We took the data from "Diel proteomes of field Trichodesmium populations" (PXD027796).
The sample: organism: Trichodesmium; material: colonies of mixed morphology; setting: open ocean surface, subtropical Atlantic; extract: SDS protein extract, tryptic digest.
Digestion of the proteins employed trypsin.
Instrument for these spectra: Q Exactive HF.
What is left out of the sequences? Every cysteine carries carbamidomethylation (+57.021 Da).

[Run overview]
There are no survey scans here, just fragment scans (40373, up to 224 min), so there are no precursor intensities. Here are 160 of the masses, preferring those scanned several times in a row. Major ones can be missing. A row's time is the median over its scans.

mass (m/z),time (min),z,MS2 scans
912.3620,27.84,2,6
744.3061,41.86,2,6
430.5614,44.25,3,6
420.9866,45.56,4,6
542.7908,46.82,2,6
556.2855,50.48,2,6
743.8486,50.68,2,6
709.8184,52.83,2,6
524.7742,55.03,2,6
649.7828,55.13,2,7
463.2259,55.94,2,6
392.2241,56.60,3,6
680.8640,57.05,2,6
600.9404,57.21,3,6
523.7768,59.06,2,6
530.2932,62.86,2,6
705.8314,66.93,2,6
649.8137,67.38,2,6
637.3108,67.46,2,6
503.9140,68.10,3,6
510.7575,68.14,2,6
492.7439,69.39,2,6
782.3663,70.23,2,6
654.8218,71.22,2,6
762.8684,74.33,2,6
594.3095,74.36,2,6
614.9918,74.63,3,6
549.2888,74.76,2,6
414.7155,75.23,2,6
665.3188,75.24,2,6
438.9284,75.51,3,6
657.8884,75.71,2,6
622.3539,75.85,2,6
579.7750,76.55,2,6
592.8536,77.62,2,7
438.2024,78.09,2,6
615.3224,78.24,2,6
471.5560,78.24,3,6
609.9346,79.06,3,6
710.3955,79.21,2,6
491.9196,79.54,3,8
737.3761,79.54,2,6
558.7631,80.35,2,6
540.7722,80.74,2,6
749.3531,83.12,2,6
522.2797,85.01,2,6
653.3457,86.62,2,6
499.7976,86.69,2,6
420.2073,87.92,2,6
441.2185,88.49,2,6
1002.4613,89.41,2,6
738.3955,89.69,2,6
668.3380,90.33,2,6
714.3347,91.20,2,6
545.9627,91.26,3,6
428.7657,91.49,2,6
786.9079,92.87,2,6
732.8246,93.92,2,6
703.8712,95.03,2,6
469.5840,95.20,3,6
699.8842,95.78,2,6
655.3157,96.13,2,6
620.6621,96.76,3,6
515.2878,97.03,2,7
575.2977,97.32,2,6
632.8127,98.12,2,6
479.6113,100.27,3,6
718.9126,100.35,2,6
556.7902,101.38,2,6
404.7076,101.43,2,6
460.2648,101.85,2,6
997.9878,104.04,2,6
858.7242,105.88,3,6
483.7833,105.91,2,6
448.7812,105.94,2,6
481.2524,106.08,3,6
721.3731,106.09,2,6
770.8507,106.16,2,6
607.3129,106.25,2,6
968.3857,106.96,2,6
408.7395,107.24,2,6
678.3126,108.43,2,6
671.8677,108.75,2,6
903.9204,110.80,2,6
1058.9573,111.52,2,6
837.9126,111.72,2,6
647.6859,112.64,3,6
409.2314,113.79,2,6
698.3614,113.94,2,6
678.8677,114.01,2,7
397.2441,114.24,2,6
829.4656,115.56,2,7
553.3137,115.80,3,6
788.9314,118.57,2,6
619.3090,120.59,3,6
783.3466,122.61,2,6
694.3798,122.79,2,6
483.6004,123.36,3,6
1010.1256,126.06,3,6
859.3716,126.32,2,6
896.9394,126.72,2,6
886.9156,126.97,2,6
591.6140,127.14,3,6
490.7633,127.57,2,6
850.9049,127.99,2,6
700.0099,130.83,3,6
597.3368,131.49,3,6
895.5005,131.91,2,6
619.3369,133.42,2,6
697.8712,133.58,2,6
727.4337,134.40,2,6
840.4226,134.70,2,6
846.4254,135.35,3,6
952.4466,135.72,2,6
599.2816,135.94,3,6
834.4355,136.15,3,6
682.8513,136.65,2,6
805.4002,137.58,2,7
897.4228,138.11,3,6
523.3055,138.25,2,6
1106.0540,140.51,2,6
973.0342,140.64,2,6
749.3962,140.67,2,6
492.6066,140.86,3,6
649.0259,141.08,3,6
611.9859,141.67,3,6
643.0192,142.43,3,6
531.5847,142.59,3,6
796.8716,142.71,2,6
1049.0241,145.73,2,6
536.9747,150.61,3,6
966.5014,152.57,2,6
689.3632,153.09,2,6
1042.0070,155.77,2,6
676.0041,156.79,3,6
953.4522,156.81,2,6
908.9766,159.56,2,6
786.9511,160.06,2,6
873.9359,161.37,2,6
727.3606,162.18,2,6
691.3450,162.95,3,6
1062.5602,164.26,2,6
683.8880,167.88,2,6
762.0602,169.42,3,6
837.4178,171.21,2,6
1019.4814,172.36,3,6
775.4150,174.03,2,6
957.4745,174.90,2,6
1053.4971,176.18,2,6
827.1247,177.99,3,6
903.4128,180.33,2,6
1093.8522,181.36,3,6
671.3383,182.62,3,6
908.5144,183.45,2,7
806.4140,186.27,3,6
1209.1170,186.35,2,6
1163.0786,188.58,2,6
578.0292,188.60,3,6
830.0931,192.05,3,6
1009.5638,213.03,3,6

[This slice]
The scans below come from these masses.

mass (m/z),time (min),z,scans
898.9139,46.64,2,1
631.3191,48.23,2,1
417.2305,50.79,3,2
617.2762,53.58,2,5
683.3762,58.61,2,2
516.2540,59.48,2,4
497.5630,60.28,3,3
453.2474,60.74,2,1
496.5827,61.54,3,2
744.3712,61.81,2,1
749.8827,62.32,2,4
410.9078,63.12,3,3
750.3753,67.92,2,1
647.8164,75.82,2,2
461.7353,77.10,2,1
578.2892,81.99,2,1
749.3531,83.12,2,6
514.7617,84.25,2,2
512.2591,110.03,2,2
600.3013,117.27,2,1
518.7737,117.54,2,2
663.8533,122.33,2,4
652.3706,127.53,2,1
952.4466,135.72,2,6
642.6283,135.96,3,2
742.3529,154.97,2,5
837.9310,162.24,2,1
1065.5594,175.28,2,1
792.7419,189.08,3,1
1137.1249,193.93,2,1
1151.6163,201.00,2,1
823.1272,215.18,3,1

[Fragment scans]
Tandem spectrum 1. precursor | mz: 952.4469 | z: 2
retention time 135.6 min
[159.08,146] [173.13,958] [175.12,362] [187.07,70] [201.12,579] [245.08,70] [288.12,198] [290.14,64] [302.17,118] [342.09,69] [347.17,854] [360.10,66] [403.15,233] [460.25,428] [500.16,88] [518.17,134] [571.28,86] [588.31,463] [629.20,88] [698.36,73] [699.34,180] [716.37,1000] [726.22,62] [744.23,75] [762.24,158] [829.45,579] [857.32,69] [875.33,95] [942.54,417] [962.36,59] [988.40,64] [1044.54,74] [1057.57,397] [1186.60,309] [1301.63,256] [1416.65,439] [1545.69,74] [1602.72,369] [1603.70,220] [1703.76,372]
Proposed peptides:
1) TVTGEDDEDLIQQIGDR (prob. 99%)
What each peak is:
  159.08 internal TG
  173.13 a2
  175.12 y1
  187.07 internal GE
  201.12 b2
  245.08 internal ED
  288.12 internal TGE
  290.14 y2
  302.17 b3
  342.09 internal EDD-H2O
  347.17 y3
  360.10 internal EDD
  403.15 internal TGED
  460.25 y4
  571.28 y5-NH3
  588.31 y5
  698.36 y6-H2O
  699.34 y6-NH3
  716.37 y6
  829.45 y7
  942.54 y8
  962.36 b9
  1057.57 y9
  1186.60 y10
  1301.63 y11
  1416.65 y12
  1545.69 y13
  1602.72 y14
  1703.76 y15

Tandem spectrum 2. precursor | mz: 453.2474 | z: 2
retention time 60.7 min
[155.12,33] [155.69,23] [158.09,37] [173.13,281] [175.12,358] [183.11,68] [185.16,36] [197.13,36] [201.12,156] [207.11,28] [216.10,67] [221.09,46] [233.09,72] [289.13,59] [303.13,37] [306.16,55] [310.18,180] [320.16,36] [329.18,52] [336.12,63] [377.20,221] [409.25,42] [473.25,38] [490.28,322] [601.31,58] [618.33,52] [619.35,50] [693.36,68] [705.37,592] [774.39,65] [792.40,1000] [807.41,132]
Proposed peptides:
1) ISSQLAMR (prob. 99%)
What each peak is:
  158.09 y1-NH3
  173.13 a2
  175.12 y1
  183.11 b2-H2O
  201.12 b2
  216.10 internal SQ
  289.13 y2-NH3
  303.13 internal SSQ
  306.16 y2
  329.18 internal SQL
  377.20 y3
  473.25 y4-NH3
  490.28 y4
  601.31 y5-NH3
  618.33 y5
  705.37 y6
  774.39 y7-H2O
  792.40 y7

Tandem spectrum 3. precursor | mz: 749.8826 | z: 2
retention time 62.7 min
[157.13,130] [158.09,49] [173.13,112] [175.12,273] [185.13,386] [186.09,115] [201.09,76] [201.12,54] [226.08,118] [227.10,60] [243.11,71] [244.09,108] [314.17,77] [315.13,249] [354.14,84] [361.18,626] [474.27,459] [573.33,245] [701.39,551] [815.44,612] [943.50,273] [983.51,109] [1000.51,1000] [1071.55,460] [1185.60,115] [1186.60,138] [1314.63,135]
Proposed peptides:
1) IAENAGQNGAVIGER (prob. 99%)
What each peak is:
  157.13 a2
  158.09 y1-NH3
  175.12 y1
  185.13 b2
  186.09 internal NA
  201.09 internal AE
  226.08 internal EN-H2O
  243.11 internal QN
  244.09 internal EN
  314.17 b3
  315.13 internal AEN
  361.18 y3
  474.27 y4
  573.33 y5
  701.39 y7
  815.44 y8
  943.50 y9
  1000.51 y10
  1071.55 y11
  1185.60 y12
  1314.63 y13

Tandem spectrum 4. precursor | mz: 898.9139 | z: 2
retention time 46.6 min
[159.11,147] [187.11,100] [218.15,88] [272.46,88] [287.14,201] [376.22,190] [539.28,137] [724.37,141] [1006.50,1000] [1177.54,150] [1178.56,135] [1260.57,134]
Proposed peptides:
1) SVTGQM(+15.99)GNPGQANYSAAK (prob. 90%)
What each peak is:
  159.11 a2
  187.11 b2
  218.15 y2
  287.14 internal TGQ
  376.22 y4
  539.28 y5
  724.37 y7
  1006.50 y10

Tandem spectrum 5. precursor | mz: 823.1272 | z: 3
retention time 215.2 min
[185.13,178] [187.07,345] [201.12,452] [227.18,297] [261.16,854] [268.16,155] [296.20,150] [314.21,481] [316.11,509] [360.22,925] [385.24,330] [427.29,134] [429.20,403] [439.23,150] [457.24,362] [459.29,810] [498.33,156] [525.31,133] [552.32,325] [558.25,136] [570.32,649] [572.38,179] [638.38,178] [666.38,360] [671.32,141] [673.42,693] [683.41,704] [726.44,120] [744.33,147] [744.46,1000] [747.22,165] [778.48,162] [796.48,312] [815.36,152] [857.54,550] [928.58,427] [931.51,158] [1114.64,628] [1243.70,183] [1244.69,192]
Proposed peptides:
1) AGQSLLIIAEDIEGEALATLVVNK (prob. 99%)
What each peak is:
  185.13 internal IA
  187.07 internal EG
  201.12 internal SL
  227.18 internal LL
  261.16 y2
  296.20 internal SLL-H2O
  314.21 internal SLL
  316.11 internal AED
  360.22 y3
  385.24 internal ATLV
  427.29 internal SLLI
  429.20 internal IAED
  439.23 b5-H2O
  457.24 b5
  459.29 y4
  552.32 b6-H2O
  570.32 b6
  572.38 y5
  666.38 b7-NH3
  673.42 y6
  683.41 b7
  726.44 y7-H2O
  744.46 y7
  778.48 b8-H2O
  796.48 b8
  857.54 y8
  928.58 y9
  1114.64 y11
  1243.70 y12
  1244.69 y12 isotope

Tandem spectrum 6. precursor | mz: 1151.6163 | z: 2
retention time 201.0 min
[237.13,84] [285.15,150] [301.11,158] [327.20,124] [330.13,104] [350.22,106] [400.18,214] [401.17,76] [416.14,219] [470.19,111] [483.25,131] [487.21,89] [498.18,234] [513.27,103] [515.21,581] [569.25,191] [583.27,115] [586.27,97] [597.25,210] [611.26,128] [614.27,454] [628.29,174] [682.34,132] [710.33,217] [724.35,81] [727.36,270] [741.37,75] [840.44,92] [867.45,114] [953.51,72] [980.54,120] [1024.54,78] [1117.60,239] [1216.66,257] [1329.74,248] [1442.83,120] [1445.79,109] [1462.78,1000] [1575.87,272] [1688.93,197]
Proposed peptides:
1) VDDANVIIPDILASNGVIHVID (prob. 90%)
What each peak is:
  237.13 internal HV
  285.15 internal ANV
  301.11 internal DAN
  327.20 internal NVI
  330.13 b3
  350.22 internal VIH
  400.18 internal DANV
  401.17 b4
  416.14 internal DDAN
  483.25 y4
  487.21 a5
  498.18 b5-NH3
  515.21 b5
  597.25 b6-NH3
  614.27 b6
  710.33 b7-NH3
  727.36 b7
  840.44 b8
  953.51 y9
  1024.54 y10
  1462.78 y14
  1575.87 y15
  1688.93 y16

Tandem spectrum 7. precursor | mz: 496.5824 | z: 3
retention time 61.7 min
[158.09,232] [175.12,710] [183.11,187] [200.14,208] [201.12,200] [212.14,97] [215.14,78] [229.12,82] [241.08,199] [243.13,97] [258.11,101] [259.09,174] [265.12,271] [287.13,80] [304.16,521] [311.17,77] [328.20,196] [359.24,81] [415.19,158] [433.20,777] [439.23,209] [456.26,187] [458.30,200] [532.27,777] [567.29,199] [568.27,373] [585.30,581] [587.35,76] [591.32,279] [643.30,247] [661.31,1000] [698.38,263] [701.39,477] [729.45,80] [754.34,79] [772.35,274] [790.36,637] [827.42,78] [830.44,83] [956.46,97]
Proposed peptides:
1) KAQQELEEAE(+14.02)E(+14.02)R (prob. 75%)
2) KAQQELEE(+14.02)AE(+14.02)ER (prob. 10%)
These differ only in where the modification sits.
What each peak is for the leading candidate:
  158.09 y1-NH3
  175.12 y1
  183.11 b2-NH3
  200.14 b2
  215.14 internal EL-CO
  241.08 internal EE-H2O
  243.13 internal EL
  258.11 internal QE
  259.09 internal EE
  311.17 b3-NH3
  328.20 b3
  439.23 b4-NH3
  456.26 b4
  532.27 y4
  567.29 b5-H2O
  568.27 b5-NH3
  585.30 b5
  643.30 y5-H2O
  661.31 y5
  698.38 b6
  772.35 y6-H2O
  790.36 y6
  827.42 b7
  956.46 b8

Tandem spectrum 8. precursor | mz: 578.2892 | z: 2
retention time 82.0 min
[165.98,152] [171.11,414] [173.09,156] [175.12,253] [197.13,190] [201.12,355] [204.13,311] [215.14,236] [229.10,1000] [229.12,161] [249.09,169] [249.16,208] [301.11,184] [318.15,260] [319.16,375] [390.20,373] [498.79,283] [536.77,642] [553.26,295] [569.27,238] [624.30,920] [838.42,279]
Proposed peptides:
1) GLM(+15.99)TIAYADGK (prob. 99%)
What each peak is:
  171.11 b2
  197.13 internal TI-H2O
  204.13 y2
  215.14 internal TI
  249.09 internal M(+15.99)T
  318.15 b3
  319.16 y3
  390.20 y4
  553.26 y5
  624.30 y6
  838.42 y8

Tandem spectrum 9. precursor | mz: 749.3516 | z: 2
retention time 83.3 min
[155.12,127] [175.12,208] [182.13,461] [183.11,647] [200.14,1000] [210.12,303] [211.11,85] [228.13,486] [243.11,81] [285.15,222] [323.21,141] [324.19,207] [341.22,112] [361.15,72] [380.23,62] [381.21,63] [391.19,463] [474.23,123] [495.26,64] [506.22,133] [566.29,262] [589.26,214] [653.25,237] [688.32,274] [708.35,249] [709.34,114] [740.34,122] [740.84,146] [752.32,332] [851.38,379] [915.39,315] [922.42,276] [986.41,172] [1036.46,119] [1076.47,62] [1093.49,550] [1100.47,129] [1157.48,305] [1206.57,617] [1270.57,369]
Proposed peptides:
1) QVLGNDYVM(+15.99)ASER (prob. 99%)
What each peak is:
  175.12 y1
  200.14 a2
  210.12 b2-H2O
  211.11 b2-NH3
  228.13 b2
  285.15 internal LGN
  323.21 b3-H2O
  324.19 b3-NH3
  341.22 b3
  380.23 b4-H2O
  381.21 b4-NH3
  391.19 y3
  740.34 prec-H2O 2+
  740.84 prec-NH3 2+
  922.42 y8-CH4SO
  986.41 y8
  1036.46 y9-CH4SO
  1093.49 y10-CH4SO
  1100.47 y9
  1157.48 y10
  1206.57 y11-CH4SO
  1270.57 y11

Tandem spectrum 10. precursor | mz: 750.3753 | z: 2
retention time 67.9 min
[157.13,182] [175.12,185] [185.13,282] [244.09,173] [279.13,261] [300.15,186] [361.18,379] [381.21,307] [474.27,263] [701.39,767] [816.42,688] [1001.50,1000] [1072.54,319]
Compared with scan 3, the neutral mass is about 0.99 Da heavier. The peaks in common include scan 3's b2, y1, y3 and y7. Shifted by that mass: that scan's y8 to 816.42, y10 to 1001.50, y11 to 1072.54.
Proposed peptides:
1) IAENAGQN(+0.98)GAVIGER (prob. 99%)
What each peak is:
  157.13 a2
  175.12 y1
  185.13 b2
  244.09 internal EN
  300.15 internal IGE
  361.18 y3
  701.39 y7
  816.42 y8
  1001.50 y10
  1072.54 y11

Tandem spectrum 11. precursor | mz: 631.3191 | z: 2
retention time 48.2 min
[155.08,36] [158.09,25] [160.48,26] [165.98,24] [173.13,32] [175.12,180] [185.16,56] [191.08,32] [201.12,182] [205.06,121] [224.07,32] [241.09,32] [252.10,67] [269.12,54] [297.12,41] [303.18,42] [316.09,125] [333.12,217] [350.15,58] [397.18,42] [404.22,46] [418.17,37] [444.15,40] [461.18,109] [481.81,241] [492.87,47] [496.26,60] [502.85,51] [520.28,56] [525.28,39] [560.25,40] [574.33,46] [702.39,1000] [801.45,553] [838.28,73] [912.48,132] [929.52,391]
Proposed peptides:
1) M(+15.99)GQQVAGGLTQR (prob. 99%)
What each peak is:
  158.09 y1-NH3
  175.12 y1
  205.06 b2
  269.12 b3-CH4SO
  303.18 y2
  316.09 b3-NH3
  333.12 b3
  397.18 b4-CH4SO
  404.22 y3
  444.15 b4-NH3
  461.18 b4
  520.28 y10-H2O 2+
  560.25 b5
  574.33 y5
  702.39 y7
  801.45 y8
  912.48 y9-NH3
  929.52 y9

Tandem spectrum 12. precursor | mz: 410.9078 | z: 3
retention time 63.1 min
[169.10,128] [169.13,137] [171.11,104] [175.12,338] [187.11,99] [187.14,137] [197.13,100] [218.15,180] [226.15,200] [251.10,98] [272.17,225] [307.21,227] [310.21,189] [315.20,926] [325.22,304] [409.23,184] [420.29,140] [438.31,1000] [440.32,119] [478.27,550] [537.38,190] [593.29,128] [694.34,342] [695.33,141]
Proposed peptides:
1) KPVIVTDYPAK (prob. 99%)
What each peak is:
  169.10 internal PA
  169.13 internal PV-CO
  197.13 internal PV
  218.15 y2
  226.15 b2
  307.21 b3-H2O
  310.21 internal PVI
  315.20 y3
  325.22 b3
  420.29 b4-H2O
  438.31 b4
  478.27 y4
  537.38 b5
  593.29 y5
  694.34 y6

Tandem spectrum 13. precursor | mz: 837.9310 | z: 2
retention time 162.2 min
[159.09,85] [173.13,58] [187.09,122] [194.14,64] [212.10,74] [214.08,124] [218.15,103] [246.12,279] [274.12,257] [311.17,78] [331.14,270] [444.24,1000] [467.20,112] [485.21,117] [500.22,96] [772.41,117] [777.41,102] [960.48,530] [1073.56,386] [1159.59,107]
Proposed peptides:
1) SWGGTIIGMTNLPEAK (prob. 65%)
2) SWGATVIGMTNLPEAK (prob. 20%)
More than one sequence is compatible with the scan.
What each peak is for the leading candidate:
  159.09 W immonium
  218.15 y2
  246.12 a2
  274.12 b2
  331.14 b3
  444.24 y4
  960.48 y9
  1073.56 y10

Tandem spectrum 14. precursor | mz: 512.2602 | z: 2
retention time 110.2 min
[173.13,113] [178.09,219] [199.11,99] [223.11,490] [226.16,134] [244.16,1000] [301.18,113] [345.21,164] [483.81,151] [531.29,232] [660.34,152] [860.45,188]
Proposed peptides:
1) YSIEWTPK (prob. 99%)
What each peak is:
  199.11 internal TP
  223.11 a2
  226.16 y2-H2O
  244.16 y2
  345.21 y3
  531.29 y4
  660.34 y5
  860.45 y7

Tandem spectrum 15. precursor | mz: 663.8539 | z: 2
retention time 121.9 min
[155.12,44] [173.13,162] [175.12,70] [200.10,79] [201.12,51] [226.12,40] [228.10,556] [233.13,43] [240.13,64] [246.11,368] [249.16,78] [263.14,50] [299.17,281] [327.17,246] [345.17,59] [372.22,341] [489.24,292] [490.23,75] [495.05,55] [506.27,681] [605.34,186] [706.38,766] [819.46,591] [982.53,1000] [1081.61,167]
Proposed peptides:
1) SGTVYITVPYAR (prob. 99%)
What each peak is:
  173.13 internal TV-CO
  175.12 y1
  201.12 internal TV
  228.10 b3-H2O
  246.11 b3
  263.14 internal VY
  327.17 b4-H2O
  345.17 b4
  489.24 y4-NH3
  490.23 b5-H2O
  506.27 y4
  605.34 y5
  706.38 y6
  819.46 y7
  982.53 y8
  1081.61 y9

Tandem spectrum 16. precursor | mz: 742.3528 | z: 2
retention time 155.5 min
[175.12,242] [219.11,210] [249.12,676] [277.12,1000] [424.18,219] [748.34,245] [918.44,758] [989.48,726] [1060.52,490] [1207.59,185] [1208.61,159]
Proposed peptides:
1) FEFAAGLNACLDR (prob. 99%)
What each peak is:
  175.12 y1
  219.11 internal FA
  249.12 a2
  277.12 b2
  424.18 b3
  748.34 y6
  918.44 y8
  989.48 y9
  1060.52 y10
  1207.59 y11

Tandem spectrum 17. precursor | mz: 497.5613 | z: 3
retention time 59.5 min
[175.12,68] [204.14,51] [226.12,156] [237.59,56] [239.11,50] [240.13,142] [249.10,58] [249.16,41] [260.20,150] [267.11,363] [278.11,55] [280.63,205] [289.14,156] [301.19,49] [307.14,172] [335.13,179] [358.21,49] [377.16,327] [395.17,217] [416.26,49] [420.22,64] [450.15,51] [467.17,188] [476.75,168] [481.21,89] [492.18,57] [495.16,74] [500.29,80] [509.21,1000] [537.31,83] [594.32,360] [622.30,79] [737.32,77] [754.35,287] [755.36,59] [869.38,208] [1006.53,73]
Proposed peptides:
1) HEQNIDCGGGYLK (prob. 50%)
2) HEQNLDCGGGYIK (prob. 50%)
I/L variants: identical fragment masses.
What each peak is for the leading candidate:
  239.11 a2
  249.10 b2-H2O
  260.20 y2
  267.11 b2
  278.11 internal GGY
  335.13 internal GGGY
  377.16 b3-H2O
  395.17 b3
  481.21 a4
  492.18 b4-NH3
  509.21 b4
  537.31 y5
  594.32 y6
  622.30 b5
  737.32 b6
  754.35 y7
  869.38 y8

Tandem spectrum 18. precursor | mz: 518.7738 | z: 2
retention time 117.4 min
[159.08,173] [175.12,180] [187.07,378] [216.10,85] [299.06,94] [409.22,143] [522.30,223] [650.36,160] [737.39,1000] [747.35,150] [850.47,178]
Proposed peptides:
1) GEISQIFSR (prob. 99%)
What each peak is:
  159.08 a2
  175.12 y1
  187.07 b2
  216.10 internal SQ
  409.22 y3
  522.30 y4
  650.36 y5
  737.39 y6
  850.47 y7

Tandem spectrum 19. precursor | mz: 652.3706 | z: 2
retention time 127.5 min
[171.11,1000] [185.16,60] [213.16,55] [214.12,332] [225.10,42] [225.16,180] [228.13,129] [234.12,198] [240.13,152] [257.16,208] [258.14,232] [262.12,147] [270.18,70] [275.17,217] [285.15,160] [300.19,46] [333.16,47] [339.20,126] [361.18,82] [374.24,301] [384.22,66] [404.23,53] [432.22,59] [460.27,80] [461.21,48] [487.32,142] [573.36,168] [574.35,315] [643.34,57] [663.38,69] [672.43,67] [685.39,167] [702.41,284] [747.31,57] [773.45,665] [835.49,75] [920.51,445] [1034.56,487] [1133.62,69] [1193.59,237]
Proposed peptides:
1) VAVNFAQSLVQK (prob. 99%)
What each peak is:
  171.11 b2
  185.16 internal LV-CO
  213.16 internal LV
  214.12 internal VN
  228.13 internal VQ
  234.12 internal NF-CO
  257.16 y2-H2O
  258.14 y2-NH3
  262.12 internal NF
  270.18 b3
  275.17 y2
  285.15 internal AVN
  300.19 internal SLV
  333.16 internal NFA
  361.18 internal VNF
  374.24 y3
  384.22 b4
  432.22 internal AVNF
  461.21 internal NFAQ
  487.32 y4
  574.35 y5
  685.39 y6-NH3
  702.41 y6
  773.45 y7
  920.51 y8
  1034.56 y9
  1133.62 y10

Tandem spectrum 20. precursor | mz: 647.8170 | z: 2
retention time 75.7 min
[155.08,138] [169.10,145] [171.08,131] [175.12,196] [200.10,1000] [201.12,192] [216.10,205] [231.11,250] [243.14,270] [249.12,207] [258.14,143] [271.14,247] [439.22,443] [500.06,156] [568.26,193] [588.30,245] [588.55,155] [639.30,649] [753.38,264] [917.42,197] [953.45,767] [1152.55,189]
Proposed peptides:
1) AAGAANSLAEYEK (prob. 99%)
What each peak is:
  200.10 b3
  201.12 internal SL
  243.14 a4
  258.14 y2-H2O
  271.14 b4
  439.22 y3
  568.26 y4
  639.30 y5
  953.45 y8
  1152.55 y11

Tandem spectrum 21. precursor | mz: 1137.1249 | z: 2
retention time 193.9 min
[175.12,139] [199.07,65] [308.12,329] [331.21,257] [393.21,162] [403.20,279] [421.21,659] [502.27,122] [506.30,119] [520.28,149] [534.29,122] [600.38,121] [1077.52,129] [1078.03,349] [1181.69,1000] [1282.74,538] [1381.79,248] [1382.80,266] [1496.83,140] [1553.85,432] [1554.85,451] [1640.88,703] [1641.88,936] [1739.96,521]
Proposed peptides:
1) ISYGIVSGDVTPIEEIGLVGVR (prob. 99%)
What each peak is:
  175.12 y1
  308.12 internal SYG
  331.21 y3
  393.21 a4
  403.20 b4-H2O
  421.21 b4
  506.30 a5
  534.29 b5
  600.38 y6
  1181.69 y11
  1282.74 y12
  1381.79 y13
  1382.80 y13 isotope
  1496.83 y14
  1553.85 y15
  1554.85 y15 isotope
  1640.88 y16
  1641.88 y16 isotope
  1739.96 y17

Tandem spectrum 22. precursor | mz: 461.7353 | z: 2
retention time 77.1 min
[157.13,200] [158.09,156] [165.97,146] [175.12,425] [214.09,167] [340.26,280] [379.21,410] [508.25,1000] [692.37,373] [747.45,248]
Proposed peptides:
1) ETAIEFGR (prob. 50%)
2) ETALEFGR (prob. 50%)
I/L variants: identical fragment masses.
What each peak is for the leading candidate:
  158.09 y1-NH3
  175.12 y1
  379.21 y3
  508.25 y4
  692.37 y6

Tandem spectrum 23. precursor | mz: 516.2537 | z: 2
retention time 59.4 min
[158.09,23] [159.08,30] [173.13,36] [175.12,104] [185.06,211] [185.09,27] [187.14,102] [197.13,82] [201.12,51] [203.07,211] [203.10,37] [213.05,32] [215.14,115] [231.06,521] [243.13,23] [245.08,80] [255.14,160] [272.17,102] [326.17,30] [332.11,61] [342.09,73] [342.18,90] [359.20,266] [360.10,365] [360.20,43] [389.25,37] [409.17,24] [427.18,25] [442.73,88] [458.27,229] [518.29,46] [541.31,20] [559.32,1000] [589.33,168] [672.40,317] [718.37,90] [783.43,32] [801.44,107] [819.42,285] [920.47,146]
Proposed peptides:
1) DN(+0.98)EITVSPR (prob. 95%)
What each peak is:
  158.09 y1-NH3
  173.13 internal TV-CO
  175.12 y1
  185.09 internal SP
  187.14 internal IT-CO
  197.13 internal IT-H2O
  201.12 internal TV
  203.07 a2
  213.05 b2-H2O
  215.14 internal IT
  231.06 b2
  243.13 internal EI
  245.08 internal N(+0.98)E
  255.14 y2-NH3
  272.17 y2
  332.11 a3
  342.09 b3-H2O
  342.18 y3-NH3
  359.20 y3
  360.10 b3
  458.27 y4
  541.31 y5-H2O
  559.32 y5
  672.40 y6
  783.43 y7-H2O
  801.44 y7

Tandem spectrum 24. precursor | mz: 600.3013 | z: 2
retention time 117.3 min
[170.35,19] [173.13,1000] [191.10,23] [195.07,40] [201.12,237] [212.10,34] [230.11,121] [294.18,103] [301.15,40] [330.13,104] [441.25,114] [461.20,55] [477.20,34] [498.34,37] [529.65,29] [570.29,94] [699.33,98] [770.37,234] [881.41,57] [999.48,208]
Proposed peptides:
1) TVTQAEEFFK (prob. 99%)
What each peak is:
  173.13 a2
  201.12 b2
  212.10 internal TQ-H2O
  230.11 internal TQ
  294.18 y2
  301.15 internal TQA
  330.13 internal AEE
  441.25 y3
  477.20 internal AEEF
  570.29 y4
  699.33 y5
  770.37 y6
  881.41 y7-NH3
  999.48 y8

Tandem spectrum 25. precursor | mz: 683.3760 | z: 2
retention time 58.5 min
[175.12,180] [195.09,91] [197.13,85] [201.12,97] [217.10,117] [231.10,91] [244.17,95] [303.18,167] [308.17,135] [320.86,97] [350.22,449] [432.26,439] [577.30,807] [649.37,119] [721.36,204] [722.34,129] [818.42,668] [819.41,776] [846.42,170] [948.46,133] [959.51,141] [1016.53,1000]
Proposed peptides:
1) VLHGLEVADKER (prob. 99%)
What each peak is:
  175.12 y1
  195.09 internal HG
  308.17 internal LHG
  350.22 b3
  432.26 y3
  577.30 y10 2+
  649.37 b6
  846.42 y7
  959.51 y8
  1016.53 y9

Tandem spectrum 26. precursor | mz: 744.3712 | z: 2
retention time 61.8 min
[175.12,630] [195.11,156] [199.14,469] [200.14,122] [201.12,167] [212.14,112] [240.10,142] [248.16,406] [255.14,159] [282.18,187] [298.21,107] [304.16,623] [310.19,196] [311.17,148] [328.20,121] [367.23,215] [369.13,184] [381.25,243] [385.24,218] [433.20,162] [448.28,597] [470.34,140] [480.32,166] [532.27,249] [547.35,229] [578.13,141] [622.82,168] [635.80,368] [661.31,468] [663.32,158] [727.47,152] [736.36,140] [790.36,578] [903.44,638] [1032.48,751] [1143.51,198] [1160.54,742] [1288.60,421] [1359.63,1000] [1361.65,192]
Proposed peptides:
1) KAQQELEEAE(+14.02)E(+14.02)R (prob. 45%)
2) KAQQELEE(+14.02)AE(+14.02)ER (prob. 25%)
These differ only in where the modification sits.
What each peak is for the leading candidate:
  175.12 y1
  200.14 b2
  310.19 b3-H2O
  311.17 b3-NH3
  328.20 b3
  532.27 y4
  661.31 y5
  790.36 y6
  903.44 y7
  1032.48 y8
  1143.51 y9-NH3
  1160.54 y9
  1288.60 y10
  1359.63 y11

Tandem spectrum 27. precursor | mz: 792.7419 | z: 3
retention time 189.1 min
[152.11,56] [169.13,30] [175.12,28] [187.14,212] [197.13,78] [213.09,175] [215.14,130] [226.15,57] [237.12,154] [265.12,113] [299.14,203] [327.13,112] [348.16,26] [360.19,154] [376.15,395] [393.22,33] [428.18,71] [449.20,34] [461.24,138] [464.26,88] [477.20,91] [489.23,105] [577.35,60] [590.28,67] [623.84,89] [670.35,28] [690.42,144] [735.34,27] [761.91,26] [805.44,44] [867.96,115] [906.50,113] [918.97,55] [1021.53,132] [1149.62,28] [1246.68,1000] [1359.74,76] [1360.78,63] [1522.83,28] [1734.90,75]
Proposed peptides:
1) LTYYTPDYIPKDTDLLAAFR (prob. 99%)
What each peak is:
  175.12 y1
  187.14 a2
  197.13 b2-H2O
  213.09 internal PD
  215.14 b2
  226.15 internal PK
  237.12 internal TY-CO
  265.12 internal TY
  299.14 internal YY-CO
  327.13 internal YY
  360.19 b3-H2O
  376.15 internal PDY
  393.22 y3
  428.18 internal TYY
  464.26 y4
  477.20 internal YTPD
  489.23 internal PDYI
  577.35 y5
  623.84 y11 2+
  690.42 y6
  761.91 y13 2+
  805.44 y7
  867.96 y15 2+
  906.50 y8
  1021.53 y9
  1149.62 y10
  1246.68 y11
  1359.74 y12
  1522.83 y13
  1734.90 y15

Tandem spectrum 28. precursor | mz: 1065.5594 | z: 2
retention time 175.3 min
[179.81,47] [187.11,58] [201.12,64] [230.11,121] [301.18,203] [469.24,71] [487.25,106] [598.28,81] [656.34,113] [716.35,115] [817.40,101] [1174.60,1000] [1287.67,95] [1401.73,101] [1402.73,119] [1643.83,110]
Proposed peptides:
1) SVTQAEINLPFITATQDGPK (prob. 90%)
What each peak is:
  187.11 b2
  201.12 internal VT
  230.11 internal TQ
  301.18 y3
  469.24 b5-H2O
  487.25 b5
  598.28 b6-H2O
  716.35 y7
  817.40 y8
  1174.60 y11
  1287.67 y12
  1401.73 y13
  1402.73 y13 isotope
  1643.83 y15

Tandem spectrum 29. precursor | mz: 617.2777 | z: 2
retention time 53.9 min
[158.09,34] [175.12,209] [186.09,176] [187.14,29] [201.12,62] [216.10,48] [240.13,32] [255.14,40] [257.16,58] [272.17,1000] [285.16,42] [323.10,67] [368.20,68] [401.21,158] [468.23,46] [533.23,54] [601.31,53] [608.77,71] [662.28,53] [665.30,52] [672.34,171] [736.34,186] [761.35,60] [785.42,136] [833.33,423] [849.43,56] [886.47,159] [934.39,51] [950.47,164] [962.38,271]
Proposed peptides:
1) NADGLAGPDEPR with a sodium ion in place of a proton (+21.982 Da) (unlocalised) (prob. 40%)
What each peak is:
  158.09 a2
  175.12 y1
  186.09 b2
  255.14 y2-NH3
  272.17 y2
  323.10 b3
  401.21 y3
  833.33 b9
  934.39 a10
  962.38 b10

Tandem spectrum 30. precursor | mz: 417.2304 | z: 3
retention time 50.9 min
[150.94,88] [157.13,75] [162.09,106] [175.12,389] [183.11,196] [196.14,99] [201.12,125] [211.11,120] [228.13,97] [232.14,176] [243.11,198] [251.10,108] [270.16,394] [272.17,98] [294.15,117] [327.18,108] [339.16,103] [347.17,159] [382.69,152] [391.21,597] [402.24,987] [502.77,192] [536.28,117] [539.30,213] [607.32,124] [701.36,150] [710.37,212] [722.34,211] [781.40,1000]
Proposed peptides:
1) LNQIAGNHGIGR (prob. 99%)
What each peak is:
  175.12 y1
  211.11 b2-NH3
  228.13 b2
  232.14 y2
  243.11 internal NQ
  270.16 y5 2+
  327.18 y6 2+
  339.16 b3-NH3
  347.17 y7-NH3 2+
  382.69 y8-NH3 2+
  391.21 y8 2+
  402.24 y4
  539.30 y5
  710.37 y7
  781.40 y8

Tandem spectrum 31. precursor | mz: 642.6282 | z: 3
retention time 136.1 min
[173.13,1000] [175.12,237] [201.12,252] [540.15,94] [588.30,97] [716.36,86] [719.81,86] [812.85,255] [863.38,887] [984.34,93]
Proposed peptides:
1) TVTGEDDEDLIQQIGDR with a sodium ion in place of a proton (+21.982 Da); the site is not settled (prob. 40%)
What each peak is:
  173.13 a2
  175.12 y1
  201.12 b2
  588.30 y5
  716.36 y6
  719.81 y12 2+
  812.85 y14 2+
  863.38 y15 2+
  984.34 b9

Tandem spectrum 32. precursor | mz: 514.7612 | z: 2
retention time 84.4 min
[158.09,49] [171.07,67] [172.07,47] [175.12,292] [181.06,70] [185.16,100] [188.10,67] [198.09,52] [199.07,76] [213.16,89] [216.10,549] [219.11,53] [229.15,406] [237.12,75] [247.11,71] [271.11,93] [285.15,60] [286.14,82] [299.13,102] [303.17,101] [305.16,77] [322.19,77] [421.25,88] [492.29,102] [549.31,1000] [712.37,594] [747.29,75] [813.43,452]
Proposed peptides:
1) TNTYGAVFR (prob. 99%)
What each peak is:
  158.09 y1-NH3
  175.12 y1
  188.10 a2
  198.09 b2-H2O
  199.07 b2-NH3
  216.10 b2
  299.13 b3-H2O
  305.16 y2-NH3
  322.19 y2
  421.25 y3
  492.29 y4
  549.31 y5
  712.37 y6
  813.43 y7

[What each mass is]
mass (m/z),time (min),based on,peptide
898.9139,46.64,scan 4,SVTGQM(+15.99)GNPGQANYSAAK
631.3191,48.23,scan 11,M(+15.99)GQQVAGGLTQR
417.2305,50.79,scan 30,LNQIAGNHGIGR
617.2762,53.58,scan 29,NADGLAGPDEPR with a sodium ion in place of a proton (+21.982 Da); the site is not settled (only a guess)
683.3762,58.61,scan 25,VLHGLEVADKER
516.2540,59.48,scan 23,DN(+0.98)EITVSPR
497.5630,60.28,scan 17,HEQNIDCGGGYLK (I or L uncertain)
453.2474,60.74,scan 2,ISSQLAMR
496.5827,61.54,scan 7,KAQQELEEAE(+14.02)E(+14.02)R (site uncertain)
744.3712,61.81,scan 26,KAQQELEEAE(+14.02)E(+14.02)R (only a guess)
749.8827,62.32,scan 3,IAENAGQNGAVIGER
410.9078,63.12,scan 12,KPVIVTDYPAK
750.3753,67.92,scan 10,IAENAGQN(+0.98)GAVIGER
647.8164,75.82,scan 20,AAGAANSLAEYEK
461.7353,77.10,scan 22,ETAIEFGR (I or L uncertain)
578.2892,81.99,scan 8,GLM(+15.99)TIAYADGK
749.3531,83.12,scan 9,QVLGNDYVM(+15.99)ASER
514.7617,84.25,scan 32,TNTYGAVFR
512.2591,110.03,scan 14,YSIEWTPK
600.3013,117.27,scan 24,TVTQAEEFFK
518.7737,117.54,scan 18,GEISQIFSR
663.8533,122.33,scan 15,SGTVYITVPYAR
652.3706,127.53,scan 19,VAVNFAQSLVQK
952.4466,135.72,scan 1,TVTGEDDEDLIQQIGDR
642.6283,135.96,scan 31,"TVTGEDDEDLIQQIGDR, carrying a sodium ion in place of a proton (+21.982 Da) at an undetermined site (only a guess)"
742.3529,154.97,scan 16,FEFAAGLNACLDR
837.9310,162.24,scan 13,SWGGTIIGMTNLPEAK (uncertain)
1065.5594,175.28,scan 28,SVTQAEINLPFITATQDGPK
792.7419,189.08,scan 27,LTYYTPDYIPKDTDLLAAFR
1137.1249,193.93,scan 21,ISYGIVSGDVTPIEEIGLVGVR
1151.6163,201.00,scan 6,VDDANVIIPDILASNGVIHVID
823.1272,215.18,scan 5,AGQSLLIIAEDIEGEALATLVVNK